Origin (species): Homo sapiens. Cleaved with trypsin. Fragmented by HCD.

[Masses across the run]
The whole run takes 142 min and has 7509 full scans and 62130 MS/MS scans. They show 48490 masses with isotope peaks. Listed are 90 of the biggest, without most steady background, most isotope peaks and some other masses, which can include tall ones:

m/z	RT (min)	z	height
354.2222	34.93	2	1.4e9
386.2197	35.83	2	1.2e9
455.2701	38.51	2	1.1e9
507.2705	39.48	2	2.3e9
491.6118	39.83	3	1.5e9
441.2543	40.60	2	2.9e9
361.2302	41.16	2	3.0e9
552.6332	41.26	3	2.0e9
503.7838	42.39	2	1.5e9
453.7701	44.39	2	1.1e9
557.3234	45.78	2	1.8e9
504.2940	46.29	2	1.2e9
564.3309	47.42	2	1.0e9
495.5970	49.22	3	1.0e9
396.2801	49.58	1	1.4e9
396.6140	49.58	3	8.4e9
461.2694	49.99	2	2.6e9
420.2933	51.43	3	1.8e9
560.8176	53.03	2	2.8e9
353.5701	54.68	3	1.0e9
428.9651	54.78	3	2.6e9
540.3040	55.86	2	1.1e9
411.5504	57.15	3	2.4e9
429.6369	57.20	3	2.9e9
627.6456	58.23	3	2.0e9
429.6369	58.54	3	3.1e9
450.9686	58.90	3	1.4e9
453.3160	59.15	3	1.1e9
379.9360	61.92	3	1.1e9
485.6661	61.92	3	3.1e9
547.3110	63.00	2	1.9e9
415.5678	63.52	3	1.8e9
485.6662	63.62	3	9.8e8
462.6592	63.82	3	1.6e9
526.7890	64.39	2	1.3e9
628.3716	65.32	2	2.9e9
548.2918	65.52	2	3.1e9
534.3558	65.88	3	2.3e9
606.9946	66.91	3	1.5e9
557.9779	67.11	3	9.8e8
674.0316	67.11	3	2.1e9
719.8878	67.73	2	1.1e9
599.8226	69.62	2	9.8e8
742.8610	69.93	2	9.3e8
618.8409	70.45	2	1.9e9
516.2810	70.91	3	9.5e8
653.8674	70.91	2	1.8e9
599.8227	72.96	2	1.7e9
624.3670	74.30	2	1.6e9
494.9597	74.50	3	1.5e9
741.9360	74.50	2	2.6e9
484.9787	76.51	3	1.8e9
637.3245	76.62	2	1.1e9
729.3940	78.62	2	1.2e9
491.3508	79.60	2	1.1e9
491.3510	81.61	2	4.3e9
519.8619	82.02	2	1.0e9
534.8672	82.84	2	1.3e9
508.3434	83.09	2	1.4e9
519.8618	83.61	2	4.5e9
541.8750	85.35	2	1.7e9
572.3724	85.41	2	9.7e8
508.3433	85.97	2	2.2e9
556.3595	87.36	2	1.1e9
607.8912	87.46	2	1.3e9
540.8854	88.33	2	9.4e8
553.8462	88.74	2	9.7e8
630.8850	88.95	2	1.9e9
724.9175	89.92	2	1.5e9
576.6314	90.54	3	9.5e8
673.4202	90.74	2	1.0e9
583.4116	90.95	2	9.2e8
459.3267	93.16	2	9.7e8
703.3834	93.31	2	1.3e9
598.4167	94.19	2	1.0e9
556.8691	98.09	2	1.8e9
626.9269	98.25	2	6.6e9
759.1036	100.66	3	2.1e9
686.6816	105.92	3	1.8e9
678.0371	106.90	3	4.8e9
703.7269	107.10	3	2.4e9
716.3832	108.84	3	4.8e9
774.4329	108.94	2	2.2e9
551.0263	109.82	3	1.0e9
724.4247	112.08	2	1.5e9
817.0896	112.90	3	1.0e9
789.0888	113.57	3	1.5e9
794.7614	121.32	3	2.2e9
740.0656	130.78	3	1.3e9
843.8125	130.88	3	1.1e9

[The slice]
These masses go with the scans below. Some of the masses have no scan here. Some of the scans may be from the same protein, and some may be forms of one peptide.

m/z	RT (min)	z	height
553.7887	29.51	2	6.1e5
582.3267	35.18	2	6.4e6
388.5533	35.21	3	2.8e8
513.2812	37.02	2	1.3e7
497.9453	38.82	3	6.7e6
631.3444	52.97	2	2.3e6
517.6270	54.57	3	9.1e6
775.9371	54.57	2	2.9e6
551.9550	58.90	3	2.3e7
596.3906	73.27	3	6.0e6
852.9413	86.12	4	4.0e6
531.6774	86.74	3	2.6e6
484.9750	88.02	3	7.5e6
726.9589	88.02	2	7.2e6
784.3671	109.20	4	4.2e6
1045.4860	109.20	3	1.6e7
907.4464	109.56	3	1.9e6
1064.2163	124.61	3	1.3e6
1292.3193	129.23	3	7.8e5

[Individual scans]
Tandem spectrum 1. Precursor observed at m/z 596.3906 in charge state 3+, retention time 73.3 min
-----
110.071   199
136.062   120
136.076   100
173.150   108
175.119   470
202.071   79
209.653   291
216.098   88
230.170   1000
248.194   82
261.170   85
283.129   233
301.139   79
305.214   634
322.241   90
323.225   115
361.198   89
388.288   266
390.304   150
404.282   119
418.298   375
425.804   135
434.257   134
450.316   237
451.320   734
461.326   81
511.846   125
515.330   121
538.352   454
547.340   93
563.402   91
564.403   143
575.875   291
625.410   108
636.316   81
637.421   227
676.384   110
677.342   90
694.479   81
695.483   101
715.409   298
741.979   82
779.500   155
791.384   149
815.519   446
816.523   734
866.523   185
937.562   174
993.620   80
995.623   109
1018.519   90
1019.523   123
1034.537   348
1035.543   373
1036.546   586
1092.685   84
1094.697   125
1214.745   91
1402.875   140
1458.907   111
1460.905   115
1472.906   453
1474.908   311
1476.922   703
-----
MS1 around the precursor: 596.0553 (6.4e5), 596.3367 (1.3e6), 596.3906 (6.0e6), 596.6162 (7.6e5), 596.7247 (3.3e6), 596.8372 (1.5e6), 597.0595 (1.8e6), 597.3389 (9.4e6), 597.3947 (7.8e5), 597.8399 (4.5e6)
Fragment assignments:
* 261.170 = y2-NH3++
* 305.214 = tag ion
* 390.304 = a1
* 418.298 = b1
* 425.804 = b2++
* 451.320 = y1
* 461.326 = b3++
* 511.846 = b4++
* 538.352 = y2
* 575.875 = b5++
* 625.410 = b6++
* 637.421 = y3
* 866.523 = y5
* 937.562 = y6
Ranked matches:
* [+304.2071]-LK[+304.2071]ATQVSK[+304.2071], probability 99%

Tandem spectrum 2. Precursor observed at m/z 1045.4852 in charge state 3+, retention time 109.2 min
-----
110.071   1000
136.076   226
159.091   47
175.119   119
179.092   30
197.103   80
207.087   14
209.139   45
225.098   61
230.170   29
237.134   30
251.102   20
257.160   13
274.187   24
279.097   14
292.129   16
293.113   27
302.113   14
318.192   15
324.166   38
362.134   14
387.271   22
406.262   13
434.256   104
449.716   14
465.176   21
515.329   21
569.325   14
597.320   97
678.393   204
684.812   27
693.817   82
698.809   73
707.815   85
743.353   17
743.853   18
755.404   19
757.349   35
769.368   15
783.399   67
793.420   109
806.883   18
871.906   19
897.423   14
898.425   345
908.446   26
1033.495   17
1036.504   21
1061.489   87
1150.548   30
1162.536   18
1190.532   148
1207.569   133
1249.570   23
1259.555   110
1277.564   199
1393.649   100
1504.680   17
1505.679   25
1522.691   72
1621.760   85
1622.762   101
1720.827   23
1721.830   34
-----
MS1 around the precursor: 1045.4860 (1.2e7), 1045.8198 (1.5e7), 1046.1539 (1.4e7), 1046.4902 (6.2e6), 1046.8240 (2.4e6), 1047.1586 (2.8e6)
Fragment assignments:
* 110.071 = immonium H
* 136.076 = immonium Y
* 159.091 = immonium W
* 175.119 = y1
* 197.103 = int SH-CO
* 207.087 = int SH-H2O
* 209.139 = int HV-CO
* 225.098 = int SH
* 237.134 = int HV
* 251.102 = int DY-CO
* 257.160 = y2-NH3
* 274.187 = y2
* 279.097 = int DY
* 292.129 = int YQ
* 293.113 = int YE
* 302.113 = int WD
* 324.166 = int SHV
* 387.271 = y3
* 406.262 = a1
* 434.256 = b1
* 465.176 = int YWD
* 515.329 = y4
* 569.325 = a2
* 597.320 = b2
* 678.393 = y5
* 698.809 = b8-H2O++
* 707.815 = b8++
* 755.404 = a3
* 757.349 = b9++
* 783.399 = b3
* 793.420 = y6
* 806.883 = b10++
* 898.425 = b4
* 908.446 = y7
* 1033.495 = a5
* 1036.504 = y8
* 1061.489 = b5
* 1150.548 = y9
* 1162.536 = a6
* 1190.532 = b6
* 1207.569 = y10
* 1249.570 = a7
* 1259.555 = b7-H2O
* 1277.564 = b7
* 1393.649 = y11
* 1504.680 = y12-H2O
* 1505.679 = y12-H2O isotope
* 1522.691 = y12
* 1621.760 = y13
* 1622.762 = y13 isotope
* 1720.827 = y14
* 1721.830 = y14 isotope
Ranked matches:
* [+304.2071]-EYWDYESHVVEWGNQDDYQLVR, probability 99%

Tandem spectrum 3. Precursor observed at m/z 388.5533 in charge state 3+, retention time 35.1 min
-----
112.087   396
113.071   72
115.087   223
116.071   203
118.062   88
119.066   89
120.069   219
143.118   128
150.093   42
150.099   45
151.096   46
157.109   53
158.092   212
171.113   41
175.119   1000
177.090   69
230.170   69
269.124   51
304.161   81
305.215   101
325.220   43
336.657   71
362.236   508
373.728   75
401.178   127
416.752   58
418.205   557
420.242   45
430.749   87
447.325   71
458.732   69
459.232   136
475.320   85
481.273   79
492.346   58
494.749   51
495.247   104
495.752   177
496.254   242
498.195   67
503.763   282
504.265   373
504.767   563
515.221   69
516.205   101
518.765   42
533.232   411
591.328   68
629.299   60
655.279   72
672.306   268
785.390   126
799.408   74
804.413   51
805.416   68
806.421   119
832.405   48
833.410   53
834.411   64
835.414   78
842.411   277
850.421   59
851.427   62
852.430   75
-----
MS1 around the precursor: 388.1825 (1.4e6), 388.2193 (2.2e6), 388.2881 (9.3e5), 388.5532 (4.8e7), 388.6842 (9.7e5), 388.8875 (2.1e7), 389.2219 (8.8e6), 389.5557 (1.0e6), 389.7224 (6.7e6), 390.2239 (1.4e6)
Fragment assignments:
* 112.087 = immonium R-NH3
* 157.109 = y1-H2O
* 158.092 = y1-NH3
* 175.119 = y1
* 304.161 = y2
* 305.215 = tag ion
* 336.657 = y5-NH3++
* 362.236 = b1
* 373.728 = b4++
* 401.178 = y3-NH3
* 418.205 = y3
* 430.749 = b5++
* 447.325 = a2
* 475.320 = b2
* 515.221 = y4-H2O
* 516.205 = y4-NH3
* 533.232 = y4
* 672.306 = y5-NH3
* 785.390 = y6-NH3
Ranked matches:
* [+304.2071]-GIRDNER, probability 99%

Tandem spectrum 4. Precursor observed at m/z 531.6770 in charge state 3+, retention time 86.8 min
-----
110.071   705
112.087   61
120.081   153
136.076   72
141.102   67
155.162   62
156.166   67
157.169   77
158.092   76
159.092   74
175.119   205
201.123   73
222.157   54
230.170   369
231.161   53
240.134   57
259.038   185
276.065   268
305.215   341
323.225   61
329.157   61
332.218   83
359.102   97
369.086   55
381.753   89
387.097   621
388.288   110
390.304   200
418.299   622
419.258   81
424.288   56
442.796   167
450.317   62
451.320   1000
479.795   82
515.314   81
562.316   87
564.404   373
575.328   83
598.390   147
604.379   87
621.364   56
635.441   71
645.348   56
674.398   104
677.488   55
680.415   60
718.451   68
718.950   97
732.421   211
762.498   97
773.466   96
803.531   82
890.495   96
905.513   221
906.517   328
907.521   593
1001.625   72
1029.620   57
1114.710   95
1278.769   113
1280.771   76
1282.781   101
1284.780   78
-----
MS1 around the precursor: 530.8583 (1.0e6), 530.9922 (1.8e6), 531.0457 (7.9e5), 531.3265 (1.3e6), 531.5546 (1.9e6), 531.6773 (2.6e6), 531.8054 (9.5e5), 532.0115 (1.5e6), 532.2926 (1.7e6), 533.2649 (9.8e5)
Fragment assignments:
* 112.087 = immonium R-NH3
* 231.161 = b1++
* 240.134 = int PAA
* 305.215 = tag ion
* 451.320 = y1
* 479.795 = b6++
* 515.314 = b7++
* 564.404 = y2
* 575.328 = b2-NH3
* 635.441 = y3
* 674.398 = b3-NH3
* 773.466 = b4-NH3
* 803.531 = y5
* 1001.625 = a7
* 1029.620 = b7
Ranked matches:
* [+304.2071]-RMVVPAALK[+304.2071], probability 99%

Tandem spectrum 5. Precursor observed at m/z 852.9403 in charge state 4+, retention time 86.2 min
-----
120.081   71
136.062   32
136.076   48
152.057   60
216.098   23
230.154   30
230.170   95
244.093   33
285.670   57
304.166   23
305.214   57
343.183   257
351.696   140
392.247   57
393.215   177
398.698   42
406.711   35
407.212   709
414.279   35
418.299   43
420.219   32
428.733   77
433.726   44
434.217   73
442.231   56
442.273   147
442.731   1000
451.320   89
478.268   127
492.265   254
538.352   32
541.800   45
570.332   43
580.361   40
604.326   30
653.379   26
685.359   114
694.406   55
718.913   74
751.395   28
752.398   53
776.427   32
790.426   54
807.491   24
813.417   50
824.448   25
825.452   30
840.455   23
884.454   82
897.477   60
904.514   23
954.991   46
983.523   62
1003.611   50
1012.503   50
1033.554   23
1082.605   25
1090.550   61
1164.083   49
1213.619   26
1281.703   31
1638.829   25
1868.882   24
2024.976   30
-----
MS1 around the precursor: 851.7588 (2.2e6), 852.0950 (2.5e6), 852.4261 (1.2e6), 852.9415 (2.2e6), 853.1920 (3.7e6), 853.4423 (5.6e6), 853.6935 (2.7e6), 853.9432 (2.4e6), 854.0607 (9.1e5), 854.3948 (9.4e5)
Fragment assignments:
* 120.081 = immonium F
* 136.076 = immonium Y
* 216.098 = int QD-CO
* 244.093 = int QD
* 285.670 = b2++
* 304.166 = int VFG
* 305.214 = tag ion
* 343.183 = b3++
* 398.698 = b4-NH3++
* 407.212 = b4++
* 414.279 = a1
* 433.726 = b5-H2O++
* 434.217 = b5-NH3++
* 442.273 = b1
* 442.731 = b5++
* 451.320 = y1
* 492.265 = b6++
* 541.800 = b7++
* 570.332 = b2
* 580.361 = y2
* 685.359 = b3
* 694.406 = y3
* 718.913 = y9++
* 776.427 = y10++
* 807.491 = y4
* 813.417 = b4
* 840.455 = y11++
* 884.454 = b5
* 897.477 = y12++
* 954.991 = y13++
* 983.523 = b6
* 1003.611 = y6
* 1012.503 = y14++
* 1090.550 = y16++
* 1164.083 = y17++
* 1213.619 = y18++
Ranked matches:
* [+304.2071]-HQDQAVVFGVDDNQDYNRPVINEK[+304.2071], probability 99%

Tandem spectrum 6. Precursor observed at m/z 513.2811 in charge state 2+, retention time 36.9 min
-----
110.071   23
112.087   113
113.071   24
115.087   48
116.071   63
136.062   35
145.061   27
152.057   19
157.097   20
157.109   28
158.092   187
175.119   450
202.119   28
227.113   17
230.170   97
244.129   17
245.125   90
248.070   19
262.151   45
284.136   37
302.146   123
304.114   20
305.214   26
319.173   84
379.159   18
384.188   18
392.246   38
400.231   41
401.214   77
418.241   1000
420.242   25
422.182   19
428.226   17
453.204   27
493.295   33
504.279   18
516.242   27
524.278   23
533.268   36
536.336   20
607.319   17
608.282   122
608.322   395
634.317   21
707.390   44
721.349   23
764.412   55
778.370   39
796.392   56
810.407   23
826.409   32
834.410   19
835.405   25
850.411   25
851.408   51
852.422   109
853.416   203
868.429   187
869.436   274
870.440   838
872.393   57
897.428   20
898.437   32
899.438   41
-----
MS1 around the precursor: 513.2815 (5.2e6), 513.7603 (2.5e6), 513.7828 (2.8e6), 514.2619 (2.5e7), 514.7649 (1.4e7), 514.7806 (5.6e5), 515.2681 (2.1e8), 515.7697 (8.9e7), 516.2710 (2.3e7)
Fragment assignments:
* 112.087 = immonium R-NH3
* 145.061 = int GS
* 157.097 = int VG
* 157.109 = y1-H2O
* 158.092 = y1-NH3
* 175.119 = y1
* 244.129 = int VGS
* 245.125 = y2-NH3
* 262.151 = y2
* 302.146 = y3-NH3
* 305.214 = tag ion
* 319.173 = y3
* 392.246 = b1
* 400.231 = y4-H2O
* 401.214 = y4-NH3
* 418.241 = y4
* 493.295 = b2
* 504.279 = p-H2O++
* 516.242 = y5-NH3
* 533.268 = y5
* 608.322 = b3
* 634.317 = y6
* 707.390 = b4
* 764.412 = b5
Ranked matches:
* [+304.2071]-STDVGSR, probability 99%

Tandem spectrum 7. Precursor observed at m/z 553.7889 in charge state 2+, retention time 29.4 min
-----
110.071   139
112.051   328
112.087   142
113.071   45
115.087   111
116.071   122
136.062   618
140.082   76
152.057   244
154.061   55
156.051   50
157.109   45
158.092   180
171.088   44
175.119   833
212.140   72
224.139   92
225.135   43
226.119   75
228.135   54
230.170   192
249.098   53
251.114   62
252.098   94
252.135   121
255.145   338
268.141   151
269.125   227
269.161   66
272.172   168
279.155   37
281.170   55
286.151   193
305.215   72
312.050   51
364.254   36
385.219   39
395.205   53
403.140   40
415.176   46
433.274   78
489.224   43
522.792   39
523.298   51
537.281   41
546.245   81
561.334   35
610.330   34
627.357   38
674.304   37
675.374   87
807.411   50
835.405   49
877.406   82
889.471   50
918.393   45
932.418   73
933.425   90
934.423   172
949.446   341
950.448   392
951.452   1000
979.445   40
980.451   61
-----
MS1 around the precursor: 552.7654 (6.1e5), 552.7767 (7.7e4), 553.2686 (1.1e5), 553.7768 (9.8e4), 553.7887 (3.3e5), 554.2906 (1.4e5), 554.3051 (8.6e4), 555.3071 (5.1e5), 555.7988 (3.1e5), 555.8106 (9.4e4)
Fragment assignments:
* 112.087 = immonium R-NH3
* 157.109 = y1-H2O
* 158.092 = y1-NH3
* 175.119 = y1
* 255.145 = y2-NH3
* 272.172 = y2
* 305.215 = tag ion
* 403.140 = int QGGC[+57.0215]
* 415.176 = y3-NH3
* 433.274 = b1
* 489.224 = y4
* 546.245 = y5
* 561.334 = b2
* 674.304 = y6
* 675.374 = b4
* 807.411 = a5
* 835.405 = b5
Ranked matches:
* [+304.2071]-QQGGC[+57.0215]PR, probability 99%

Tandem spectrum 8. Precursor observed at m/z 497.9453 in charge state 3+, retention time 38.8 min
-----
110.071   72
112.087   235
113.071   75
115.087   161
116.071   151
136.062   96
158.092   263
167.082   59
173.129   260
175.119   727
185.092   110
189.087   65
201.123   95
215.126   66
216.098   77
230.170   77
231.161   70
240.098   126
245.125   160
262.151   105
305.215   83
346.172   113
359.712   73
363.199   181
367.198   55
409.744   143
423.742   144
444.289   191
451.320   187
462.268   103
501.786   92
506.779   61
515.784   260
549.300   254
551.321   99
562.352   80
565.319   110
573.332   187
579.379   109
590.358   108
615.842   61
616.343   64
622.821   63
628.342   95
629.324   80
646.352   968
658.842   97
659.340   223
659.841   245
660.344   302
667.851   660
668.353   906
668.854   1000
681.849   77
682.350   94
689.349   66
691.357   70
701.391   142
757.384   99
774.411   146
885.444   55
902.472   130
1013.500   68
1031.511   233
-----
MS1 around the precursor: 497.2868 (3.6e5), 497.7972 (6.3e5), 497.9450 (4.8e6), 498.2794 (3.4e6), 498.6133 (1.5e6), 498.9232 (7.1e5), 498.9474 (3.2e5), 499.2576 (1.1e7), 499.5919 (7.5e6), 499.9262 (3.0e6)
Fragment assignments:
* 112.087 = immonium R-NH3
* 158.092 = y1-NH3
* 167.082 = int PS-H2O
* 173.129 = int VT-CO
* 175.119 = y1
* 185.092 = int PS
* 189.087 = int TS
* 201.123 = int VT
* 231.161 = b1++
* 245.125 = y2-NH3
* 262.151 = y2
* 305.215 = tag ion
* 346.172 = y3-NH3
* 359.712 = b3++
* 363.199 = y3
* 423.742 = b4++
* 462.268 = y4
* 506.779 = b6-H2O++
* 515.784 = b6++
* 549.300 = y5
* 565.319 = b7++
* 573.332 = b2-NH3
* 590.358 = b2
* 615.842 = b8++
* 616.343 = b8++ isotope
* 628.342 = y6-H2O
* 629.324 = y6-NH3
* 646.352 = y6
* 701.391 = b3-NH3
* 757.384 = y7-NH3
* 774.411 = y7
* 885.444 = y8-NH3
* 902.472 = y8
* 1013.500 = y9-H2O
* 1031.511 = y9
Ranked matches:
* [+304.2071]-REQQPSVTSR, probability 99%

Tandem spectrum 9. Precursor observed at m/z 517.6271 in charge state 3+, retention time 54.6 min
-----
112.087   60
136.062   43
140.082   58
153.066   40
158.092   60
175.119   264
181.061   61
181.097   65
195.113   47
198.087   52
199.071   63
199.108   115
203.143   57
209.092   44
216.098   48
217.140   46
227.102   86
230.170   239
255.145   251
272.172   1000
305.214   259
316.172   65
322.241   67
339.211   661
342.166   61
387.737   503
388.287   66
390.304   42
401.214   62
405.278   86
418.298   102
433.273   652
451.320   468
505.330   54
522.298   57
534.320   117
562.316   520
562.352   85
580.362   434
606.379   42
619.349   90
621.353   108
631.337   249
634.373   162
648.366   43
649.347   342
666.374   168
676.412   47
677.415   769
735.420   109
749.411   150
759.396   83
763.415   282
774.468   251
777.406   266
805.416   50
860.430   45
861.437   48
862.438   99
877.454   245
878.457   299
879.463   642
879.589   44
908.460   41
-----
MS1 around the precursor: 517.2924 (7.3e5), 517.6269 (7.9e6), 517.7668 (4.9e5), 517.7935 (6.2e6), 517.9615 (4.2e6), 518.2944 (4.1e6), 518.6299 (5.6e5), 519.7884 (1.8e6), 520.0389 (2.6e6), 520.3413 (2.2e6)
Fragment assignments:
* 195.113 = int PP
* 198.087 = int SQ-H2O
* 199.108 = int PE-CO
* 209.092 = int PE-H2O
* 216.098 = int SQ
* 227.102 = int PE
* 305.214 = tag ion
* 339.211 = y3++
* 387.737 = y4++
* 405.278 = a1
* 433.273 = b1
* 451.320 = y1
* 534.320 = a2
* 562.316 = b2
* 562.352 = y2-H2O
* 580.362 = y2
* 621.353 = a3
* 631.337 = b3-H2O
* 649.347 = b3
* 677.415 = y3
* 749.411 = a4
* 759.396 = b4-H2O
* 774.468 = y4
* 777.406 = b4
Ranked matches:
* [+304.2071]-QESQPPEK[+304.2071], probability 99%

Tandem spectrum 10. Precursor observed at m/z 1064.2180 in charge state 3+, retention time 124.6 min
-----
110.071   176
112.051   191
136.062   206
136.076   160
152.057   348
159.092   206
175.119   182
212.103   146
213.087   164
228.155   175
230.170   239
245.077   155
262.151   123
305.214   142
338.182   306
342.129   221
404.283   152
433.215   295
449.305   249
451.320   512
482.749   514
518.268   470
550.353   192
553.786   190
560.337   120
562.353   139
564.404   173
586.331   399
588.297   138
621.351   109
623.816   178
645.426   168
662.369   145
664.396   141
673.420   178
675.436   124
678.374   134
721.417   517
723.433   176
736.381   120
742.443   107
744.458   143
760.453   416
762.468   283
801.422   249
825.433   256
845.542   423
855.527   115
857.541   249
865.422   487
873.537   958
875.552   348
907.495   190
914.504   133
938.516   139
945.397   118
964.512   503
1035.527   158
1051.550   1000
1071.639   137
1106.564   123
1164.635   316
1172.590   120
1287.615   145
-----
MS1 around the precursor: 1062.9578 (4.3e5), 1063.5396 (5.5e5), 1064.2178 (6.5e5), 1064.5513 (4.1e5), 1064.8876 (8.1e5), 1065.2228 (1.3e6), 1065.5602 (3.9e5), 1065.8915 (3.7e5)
Fragment assignments:
* 175.119 = y1
* 262.151 = y2
* 305.214 = tag ion
* 586.331 = y5
* 621.351 = b3
* 736.381 = b4
* 801.422 = y8
* 865.422 = b5
* 914.504 = y9
* 1035.527 = b7
* 1106.564 = b8
* 1172.590 = y11
* 1287.615 = y12
Ranked matches:
* [+304.2071]-STQDEVAASAILTAQLDEELGGTPVQSR, probability 90%

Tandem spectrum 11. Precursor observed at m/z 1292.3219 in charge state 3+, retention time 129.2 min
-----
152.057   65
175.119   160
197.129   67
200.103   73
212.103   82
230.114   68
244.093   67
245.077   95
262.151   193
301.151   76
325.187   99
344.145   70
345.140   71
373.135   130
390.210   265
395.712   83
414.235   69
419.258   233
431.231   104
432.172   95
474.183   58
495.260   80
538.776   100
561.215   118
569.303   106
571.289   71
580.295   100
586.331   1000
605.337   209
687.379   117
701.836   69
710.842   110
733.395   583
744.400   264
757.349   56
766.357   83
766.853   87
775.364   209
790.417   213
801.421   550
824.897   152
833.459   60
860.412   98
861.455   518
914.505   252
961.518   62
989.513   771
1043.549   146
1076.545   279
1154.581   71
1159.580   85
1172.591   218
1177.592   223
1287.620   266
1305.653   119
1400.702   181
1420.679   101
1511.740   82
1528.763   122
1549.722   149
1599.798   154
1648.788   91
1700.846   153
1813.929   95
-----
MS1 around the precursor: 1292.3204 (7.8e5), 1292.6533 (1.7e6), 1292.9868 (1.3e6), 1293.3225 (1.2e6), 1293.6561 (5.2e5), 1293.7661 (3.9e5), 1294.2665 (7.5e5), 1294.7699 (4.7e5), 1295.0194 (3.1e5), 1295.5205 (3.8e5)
Against scan 10, the neutral mass is about 684.31 Da heavier. Shared peaks include that scan's y1, y2, y5, y8, y9, y11 and y12. Moved by the same mass: scan 10's b3 to 1305.653 (b9 here), b4 to 1420.679 (b10 here), b5 to 1549.722 (b11 here).
Fragment assignments:
* 175.119 = y1
* 197.129 = int PV
* 200.103 = int AQ
* 212.103 = int TQ-H2O
* 230.114 = int TQ
* 244.093 = int QD
* 245.077 = int DE
* 262.151 = y2
* 301.151 = int TAQ
* 325.187 = int PVQ
* 344.145 = int DEV
* 345.140 = int TQD
* 373.135 = int QDE
* 390.210 = y3
* 414.235 = int LTAQ
* 419.258 = b1
* 432.172 = int STQD
* 474.183 = int TQDE
* 569.303 = y5-NH3
* 586.331 = y5
* 605.337 = b2
* 687.379 = y6
* 733.395 = b3
* 744.400 = y7
* 790.417 = b4
* 801.421 = y8
* 833.459 = a5
* 861.455 = b5
* 914.505 = y9
* 961.518 = a6
* 989.513 = b6
* 1043.549 = y10
* 1076.545 = b7
* 1154.581 = y11-H2O
* 1159.580 = b8-H2O
* 1172.591 = y11
* 1177.592 = b8
* 1287.620 = y12
* 1305.653 = b9
* 1400.702 = y13
* 1420.679 = b10
* 1511.740 = y14-NH3
* 1528.763 = y14
* 1549.722 = b11
* 1599.798 = y15
* 1648.788 = b12
* 1700.846 = y16
* 1813.929 = y17
Ranked matches:
* [+304.2071]-NWQGAQSTQDEVAASAILTAQLDEELGGTPVQSR, probability 99%

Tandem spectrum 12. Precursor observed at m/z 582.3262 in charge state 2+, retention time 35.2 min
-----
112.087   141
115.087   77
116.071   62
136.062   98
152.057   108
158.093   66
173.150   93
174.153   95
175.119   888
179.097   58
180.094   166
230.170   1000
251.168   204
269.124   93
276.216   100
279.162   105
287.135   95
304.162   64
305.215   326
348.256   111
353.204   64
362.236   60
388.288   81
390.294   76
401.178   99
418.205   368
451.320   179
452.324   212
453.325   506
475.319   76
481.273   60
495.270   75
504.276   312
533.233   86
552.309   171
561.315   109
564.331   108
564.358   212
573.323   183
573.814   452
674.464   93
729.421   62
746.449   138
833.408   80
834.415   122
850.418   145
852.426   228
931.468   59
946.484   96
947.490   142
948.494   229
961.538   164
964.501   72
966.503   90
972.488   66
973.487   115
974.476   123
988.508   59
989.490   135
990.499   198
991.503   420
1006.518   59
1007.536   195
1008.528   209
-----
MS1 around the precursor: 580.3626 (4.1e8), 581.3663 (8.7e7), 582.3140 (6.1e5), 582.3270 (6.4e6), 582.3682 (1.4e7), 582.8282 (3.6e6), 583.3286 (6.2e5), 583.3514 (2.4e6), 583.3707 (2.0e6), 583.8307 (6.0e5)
Same neutral mass as scan 3, in a different charge state and at about the same time. The peaks in common include scan 3's b1, b2, y1, y2, y3 and y4.
Fragment assignments:
* 112.087 = immonium R-NH3
* 158.093 = y1-NH3
* 175.119 = y1
* 287.135 = y2-NH3
* 304.162 = y2
* 305.215 = tag ion
* 362.236 = b1
* 401.178 = y3-NH3
* 418.205 = y3
* 475.319 = b2
* 495.270 = b6++
* 533.233 = y4
* 573.323 = p-H2O++
* 573.814 = p-NH3++
* 729.421 = b4-NH3
* 746.449 = b4
Ranked matches:
* [+304.2071]-GIRDNER, probability 99%

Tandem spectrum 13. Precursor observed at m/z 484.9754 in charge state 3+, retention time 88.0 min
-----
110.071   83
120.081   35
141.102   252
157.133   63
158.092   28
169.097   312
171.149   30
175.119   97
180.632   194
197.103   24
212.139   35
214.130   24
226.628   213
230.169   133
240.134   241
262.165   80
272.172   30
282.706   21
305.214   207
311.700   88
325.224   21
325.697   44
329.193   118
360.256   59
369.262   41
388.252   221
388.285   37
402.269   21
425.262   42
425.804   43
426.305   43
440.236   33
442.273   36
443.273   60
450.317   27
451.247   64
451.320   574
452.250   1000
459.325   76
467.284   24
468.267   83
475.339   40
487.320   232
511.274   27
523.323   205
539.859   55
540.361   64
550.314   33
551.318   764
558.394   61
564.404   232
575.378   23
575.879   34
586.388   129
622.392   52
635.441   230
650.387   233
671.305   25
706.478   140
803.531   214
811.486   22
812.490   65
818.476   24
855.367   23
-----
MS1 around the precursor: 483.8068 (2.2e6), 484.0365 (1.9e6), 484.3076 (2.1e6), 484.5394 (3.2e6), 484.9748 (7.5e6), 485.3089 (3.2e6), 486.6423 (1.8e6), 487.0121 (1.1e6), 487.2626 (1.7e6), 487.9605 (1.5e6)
Relative to scan 4, this peptide measures about 140.10 Da lighter. The peaks in common include scan 4's y1, y2, y3 and y5.
Fragment assignments:
* 141.102 = int PA-CO
* 169.097 = int PA
* 240.134 = int PAA
* 282.706 = y2++
* 305.214 = tag ion
* 402.269 = y5++
* 451.320 = y1
* 452.250 = b1
* 487.320 = b2-CH4SO
* 523.323 = a2
* 551.318 = b2
* 564.404 = y2
* 586.388 = b3-CH4SO
* 622.392 = a3
* 635.441 = y3
* 650.387 = b3
* 706.478 = y4
* 803.531 = y5
* 818.476 = b5
Ranked matches:
* [+304.2071]-M[+15.9949]VVPAALK[+304.2071], probability 99%

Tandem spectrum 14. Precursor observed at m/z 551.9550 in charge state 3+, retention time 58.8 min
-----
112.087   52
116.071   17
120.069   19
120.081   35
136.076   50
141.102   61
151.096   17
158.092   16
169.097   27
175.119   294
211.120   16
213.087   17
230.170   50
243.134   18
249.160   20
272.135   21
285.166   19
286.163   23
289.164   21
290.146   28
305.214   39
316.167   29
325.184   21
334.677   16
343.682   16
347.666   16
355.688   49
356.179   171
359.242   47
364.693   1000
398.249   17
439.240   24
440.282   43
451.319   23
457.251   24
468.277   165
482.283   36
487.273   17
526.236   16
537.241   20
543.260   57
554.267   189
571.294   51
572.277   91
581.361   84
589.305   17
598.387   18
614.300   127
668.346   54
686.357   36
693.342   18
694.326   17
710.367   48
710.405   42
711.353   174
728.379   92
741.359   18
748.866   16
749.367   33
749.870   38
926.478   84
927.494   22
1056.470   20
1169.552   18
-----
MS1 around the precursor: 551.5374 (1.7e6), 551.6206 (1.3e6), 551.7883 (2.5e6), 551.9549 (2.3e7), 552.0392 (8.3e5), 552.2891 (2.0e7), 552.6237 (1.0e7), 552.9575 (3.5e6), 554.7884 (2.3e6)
Fragment assignments:
* 112.087 = immonium R-NH3
* 136.076 = immonium Y
* 141.102 = int PA-CO
* 158.092 = y1-NH3
* 169.097 = int PA
* 175.119 = y1
* 213.087 = int DP
* 243.134 = int IE
* 272.135 = y2-H2O
* 290.146 = y2
* 305.214 = tag ion
* 316.167 = y5++
* 355.688 = y6-H2O++
* 356.179 = y6-NH3++
* 364.693 = y6++
* 439.240 = int PANR
* 440.282 = a1
* 468.277 = b1
* 543.260 = y4-NH3
* 554.267 = int PANRD
* 581.361 = b2
* 614.300 = y5-NH3
* 710.367 = y6-H2O
* 710.405 = b3
* 711.353 = y6-NH3
* 728.379 = y6
* 926.478 = b5
* 1056.470 = y9-NH3
* 1169.552 = y10-NH3
Ranked matches:
* [+304.2071]-YIETDPANRDR, probability 99%

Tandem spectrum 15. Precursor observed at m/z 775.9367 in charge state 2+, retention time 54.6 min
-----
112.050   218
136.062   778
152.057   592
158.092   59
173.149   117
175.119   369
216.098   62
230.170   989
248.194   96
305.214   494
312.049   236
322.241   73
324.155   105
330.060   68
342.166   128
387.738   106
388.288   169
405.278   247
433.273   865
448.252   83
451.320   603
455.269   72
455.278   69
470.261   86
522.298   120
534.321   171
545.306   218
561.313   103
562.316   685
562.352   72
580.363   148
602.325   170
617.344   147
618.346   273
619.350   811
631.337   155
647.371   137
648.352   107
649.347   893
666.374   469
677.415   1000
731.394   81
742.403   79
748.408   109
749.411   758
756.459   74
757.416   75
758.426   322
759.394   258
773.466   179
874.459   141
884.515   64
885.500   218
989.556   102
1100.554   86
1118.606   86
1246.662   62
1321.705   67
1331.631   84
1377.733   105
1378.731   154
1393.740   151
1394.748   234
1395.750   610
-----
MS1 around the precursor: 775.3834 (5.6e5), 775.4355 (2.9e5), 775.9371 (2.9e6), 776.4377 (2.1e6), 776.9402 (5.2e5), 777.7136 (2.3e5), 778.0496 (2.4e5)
Same neutral mass as scan 9, in a different charge state and at about the same time. Recurring here: scan 9's b1, b2, b3, y1, y2, y3 and y4++.
Fragment assignments:
* 305.214 = tag ion
* 324.155 = int PPE
* 387.738 = y4++
* 405.278 = a1
* 433.273 = b1
* 451.320 = y1
* 534.321 = a2
* 562.316 = b2
* 562.352 = y2-H2O
* 580.363 = y2
* 631.337 = b3-H2O
* 649.347 = b3
* 677.415 = y3
* 756.459 = y4-H2O
* 759.394 = b4-H2O
* 874.459 = b5
* 884.515 = y5-H2O
* 885.500 = y5-NH3
* 989.556 = y6
* 1100.554 = b7
* 1118.606 = y7
Ranked matches:
* [+304.2071]-QESQPPEK[+304.2071], probability 99%

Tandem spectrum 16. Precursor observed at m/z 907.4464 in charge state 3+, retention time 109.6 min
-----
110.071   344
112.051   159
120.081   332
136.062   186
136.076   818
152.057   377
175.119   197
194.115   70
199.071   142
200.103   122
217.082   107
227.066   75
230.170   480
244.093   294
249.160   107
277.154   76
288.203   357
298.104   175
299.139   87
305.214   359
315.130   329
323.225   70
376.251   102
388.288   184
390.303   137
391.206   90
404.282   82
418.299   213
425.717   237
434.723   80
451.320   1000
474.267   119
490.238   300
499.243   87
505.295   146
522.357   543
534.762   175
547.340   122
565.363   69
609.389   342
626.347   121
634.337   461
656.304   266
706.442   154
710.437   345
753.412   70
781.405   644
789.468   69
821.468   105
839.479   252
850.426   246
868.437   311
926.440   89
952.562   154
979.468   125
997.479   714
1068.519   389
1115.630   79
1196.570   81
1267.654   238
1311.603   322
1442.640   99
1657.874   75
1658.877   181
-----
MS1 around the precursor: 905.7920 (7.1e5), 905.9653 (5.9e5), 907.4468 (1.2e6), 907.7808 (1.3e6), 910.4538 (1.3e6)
Fragment assignments:
* 120.081 = immonium F
* 136.076 = immonium Y
* 199.071 = int SE-H2O
* 200.103 = int AQ
* 217.082 = int SE
* 244.093 = int QD
* 249.160 = int YL-CO
* 277.154 = int YL
* 305.214 = tag ion
* 315.130 = int AQD
* 376.251 = b1
* 451.320 = y1
* 505.295 = b2
* 522.357 = y2
* 609.389 = y3
* 634.337 = b3
* 710.437 = y4
* 753.412 = a4
* 781.405 = b4
* 821.468 = y5-H2O
* 839.479 = y5
* 850.426 = b5-H2O
* 868.437 = b5
* 952.562 = y6
* 979.468 = b6-H2O
* 997.479 = b6
* 1068.519 = b7
* 1115.630 = y7
* 1196.570 = b8
* 1311.603 = b9
* 1442.640 = b10
Ranked matches:
* [+304.2071]-AEEFSEAQDMYYLETSAK[+304.2071], probability 99%

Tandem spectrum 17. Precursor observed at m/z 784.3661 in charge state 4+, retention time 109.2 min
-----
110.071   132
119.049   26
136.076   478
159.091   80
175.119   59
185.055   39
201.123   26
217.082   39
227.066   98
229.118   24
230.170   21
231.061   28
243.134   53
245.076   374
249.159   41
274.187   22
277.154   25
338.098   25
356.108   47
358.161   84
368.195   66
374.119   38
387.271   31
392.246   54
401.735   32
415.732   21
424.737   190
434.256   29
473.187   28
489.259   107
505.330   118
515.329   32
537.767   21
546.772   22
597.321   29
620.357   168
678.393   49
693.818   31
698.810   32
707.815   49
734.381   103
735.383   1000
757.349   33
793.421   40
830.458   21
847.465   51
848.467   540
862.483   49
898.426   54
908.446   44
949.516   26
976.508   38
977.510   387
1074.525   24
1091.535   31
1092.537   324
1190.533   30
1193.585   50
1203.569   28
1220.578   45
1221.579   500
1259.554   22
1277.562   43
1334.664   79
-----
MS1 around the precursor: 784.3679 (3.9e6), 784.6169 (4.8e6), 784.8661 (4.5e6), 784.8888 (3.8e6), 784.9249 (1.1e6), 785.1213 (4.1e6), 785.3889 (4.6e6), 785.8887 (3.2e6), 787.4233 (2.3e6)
Same neutral mass as scan 2, in a different charge state and at about the same time. Shared peaks include that scan's b9++, y1, y2, y3, y4, y5, y6 and y7.
Fragment assignments:
* 110.071 = immonium H
* 136.076 = immonium Y
* 159.091 = immonium W
* 175.119 = y1
* 274.187 = y2
* 387.271 = y3
* 434.256 = b1
* 515.329 = y4
* 597.321 = b2
* 678.393 = y5
* 698.810 = b8-H2O++
* 707.815 = b8++
* 757.349 = b9++
* 793.421 = y6
* 898.426 = b4
* 908.446 = y7
* 1190.533 = b6
* 1259.554 = b7-H2O
* 1277.562 = b7
Ranked matches:
* [+304.2071]-EYWDYESHVVEWGNQDDYQLVR, probability 99%

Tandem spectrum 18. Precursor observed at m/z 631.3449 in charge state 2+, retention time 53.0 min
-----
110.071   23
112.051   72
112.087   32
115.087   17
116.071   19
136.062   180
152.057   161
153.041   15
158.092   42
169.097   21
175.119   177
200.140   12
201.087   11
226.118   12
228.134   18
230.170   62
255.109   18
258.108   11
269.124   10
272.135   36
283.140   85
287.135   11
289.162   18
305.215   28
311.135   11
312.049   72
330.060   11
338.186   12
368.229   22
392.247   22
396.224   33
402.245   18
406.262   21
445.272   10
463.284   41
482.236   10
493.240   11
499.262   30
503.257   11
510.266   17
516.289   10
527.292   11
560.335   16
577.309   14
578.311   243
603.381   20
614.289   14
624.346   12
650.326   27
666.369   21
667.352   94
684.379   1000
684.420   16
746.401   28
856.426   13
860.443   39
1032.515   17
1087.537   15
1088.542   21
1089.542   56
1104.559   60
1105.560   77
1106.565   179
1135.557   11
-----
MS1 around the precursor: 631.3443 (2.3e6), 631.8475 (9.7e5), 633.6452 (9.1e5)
Fragment assignments:
* 112.087 = immonium R-NH3
* 158.092 = y1-NH3
* 169.097 = int PA
* 175.119 = y1
* 200.140 = int NL-CO
* 228.134 = int NL
* 272.135 = y2-NH3
* 283.140 = int PAN
* 289.162 = y2
* 305.215 = tag ion
* 396.224 = int PANL
* 402.245 = y3
* 406.262 = b1
* 445.272 = b2-H2O
* 463.284 = b2
* 499.262 = y4-NH3
* 510.266 = int PANLN
* 516.289 = y4
* 578.311 = b3
* 667.352 = y6-NH3
* 684.379 = y6
* 746.401 = b5
* 856.426 = y8
* 860.443 = b6
Ranked matches:
* [+304.2071]-TGDPANLNR, probability 99%

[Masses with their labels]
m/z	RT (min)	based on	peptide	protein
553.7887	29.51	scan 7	[+304.2071]-QQGGC[+57.0215]PR	RC3H2
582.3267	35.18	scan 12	[+304.2071]-GIRDNER	GSN
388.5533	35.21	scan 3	[+304.2071]-GIRDNER	GSN
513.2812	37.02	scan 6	[+304.2071]-STDVGSR	CEP170
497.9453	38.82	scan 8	[+304.2071]-REQQPSVTSR	DNAJB2
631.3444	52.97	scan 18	[+304.2071]-TGDPANLNR	RC3H2 (or a close relative)
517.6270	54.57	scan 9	[+304.2071]-QESQPPEK[+304.2071]	CEP170
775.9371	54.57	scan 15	[+304.2071]-QESQPPEK[+304.2071]	CEP170
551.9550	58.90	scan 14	[+304.2071]-YIETDPANRDR	GSN
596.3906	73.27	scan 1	[+304.2071]-LK[+304.2071]ATQVSK[+304.2071]	GSN
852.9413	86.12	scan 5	[+304.2071]-HQDQAVVFGVDDNQDYNRPVINEK[+304.2071]	a variant or close relative of CEP170
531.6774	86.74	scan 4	[+304.2071]-RMVVPAALK[+304.2071]	RPL13A (or a close relative)
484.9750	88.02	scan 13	[+304.2071]-M[+15.9949]VVPAALK[+304.2071]	RPL13A (or a close relative)
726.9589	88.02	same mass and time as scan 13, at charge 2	[+304.2071]-M[+15.9949]VVPAALK[+304.2071]	RPL13A (or a close relative)
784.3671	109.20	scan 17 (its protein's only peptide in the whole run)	[+304.2071]-EYWDYESHVVEWGNQDDYQLVR	CSNK2A1 (or a close relative) (rests on one peptide)
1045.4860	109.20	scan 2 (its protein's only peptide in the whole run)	[+304.2071]-EYWDYESHVVEWGNQDDYQLVR	CSNK2A1 (or a close relative) (rests on one peptide)
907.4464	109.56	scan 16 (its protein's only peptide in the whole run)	[+304.2071]-AEEFSEAQDMYYLETSAK[+304.2071]	RAB30 (rests on one peptide)
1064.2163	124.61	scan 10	[+304.2071]-STQDEVAASAILTAQLDEELGGTPVQSR	GSN
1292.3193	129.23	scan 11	[+304.2071]-NWQGAQSTQDEVAASAILTAQLDEELGGTPVQSR	GSN

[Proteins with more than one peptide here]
- Scans 1, 3, 10, 11, 12 and 14: 5 peptides of Gelsolin (GSN, P06396). These scans cover residues 238-252, 492-525 and 730-740 of its 782 residues.
- Scans 4 and 13: 2 peptides of Large ribosomal subunit protein uL13 (RPL13A, P40429). These scans cover residues 117-125 of its 203 residues. Each could also come from a close relative.
- Scans 5, 6, 9 and 15: 3 peptides of Centrosomal protein of 170 kDa (CEP170, Q5SW79) or of its close relatives.
- Scans 7 and 18: 2 peptides of Roquin-2 (RC3H2, Q9HBD1). These scans cover residues 341-349 and 421-427 of its 1191 residues. 1 of the peptides could also come from a close relative.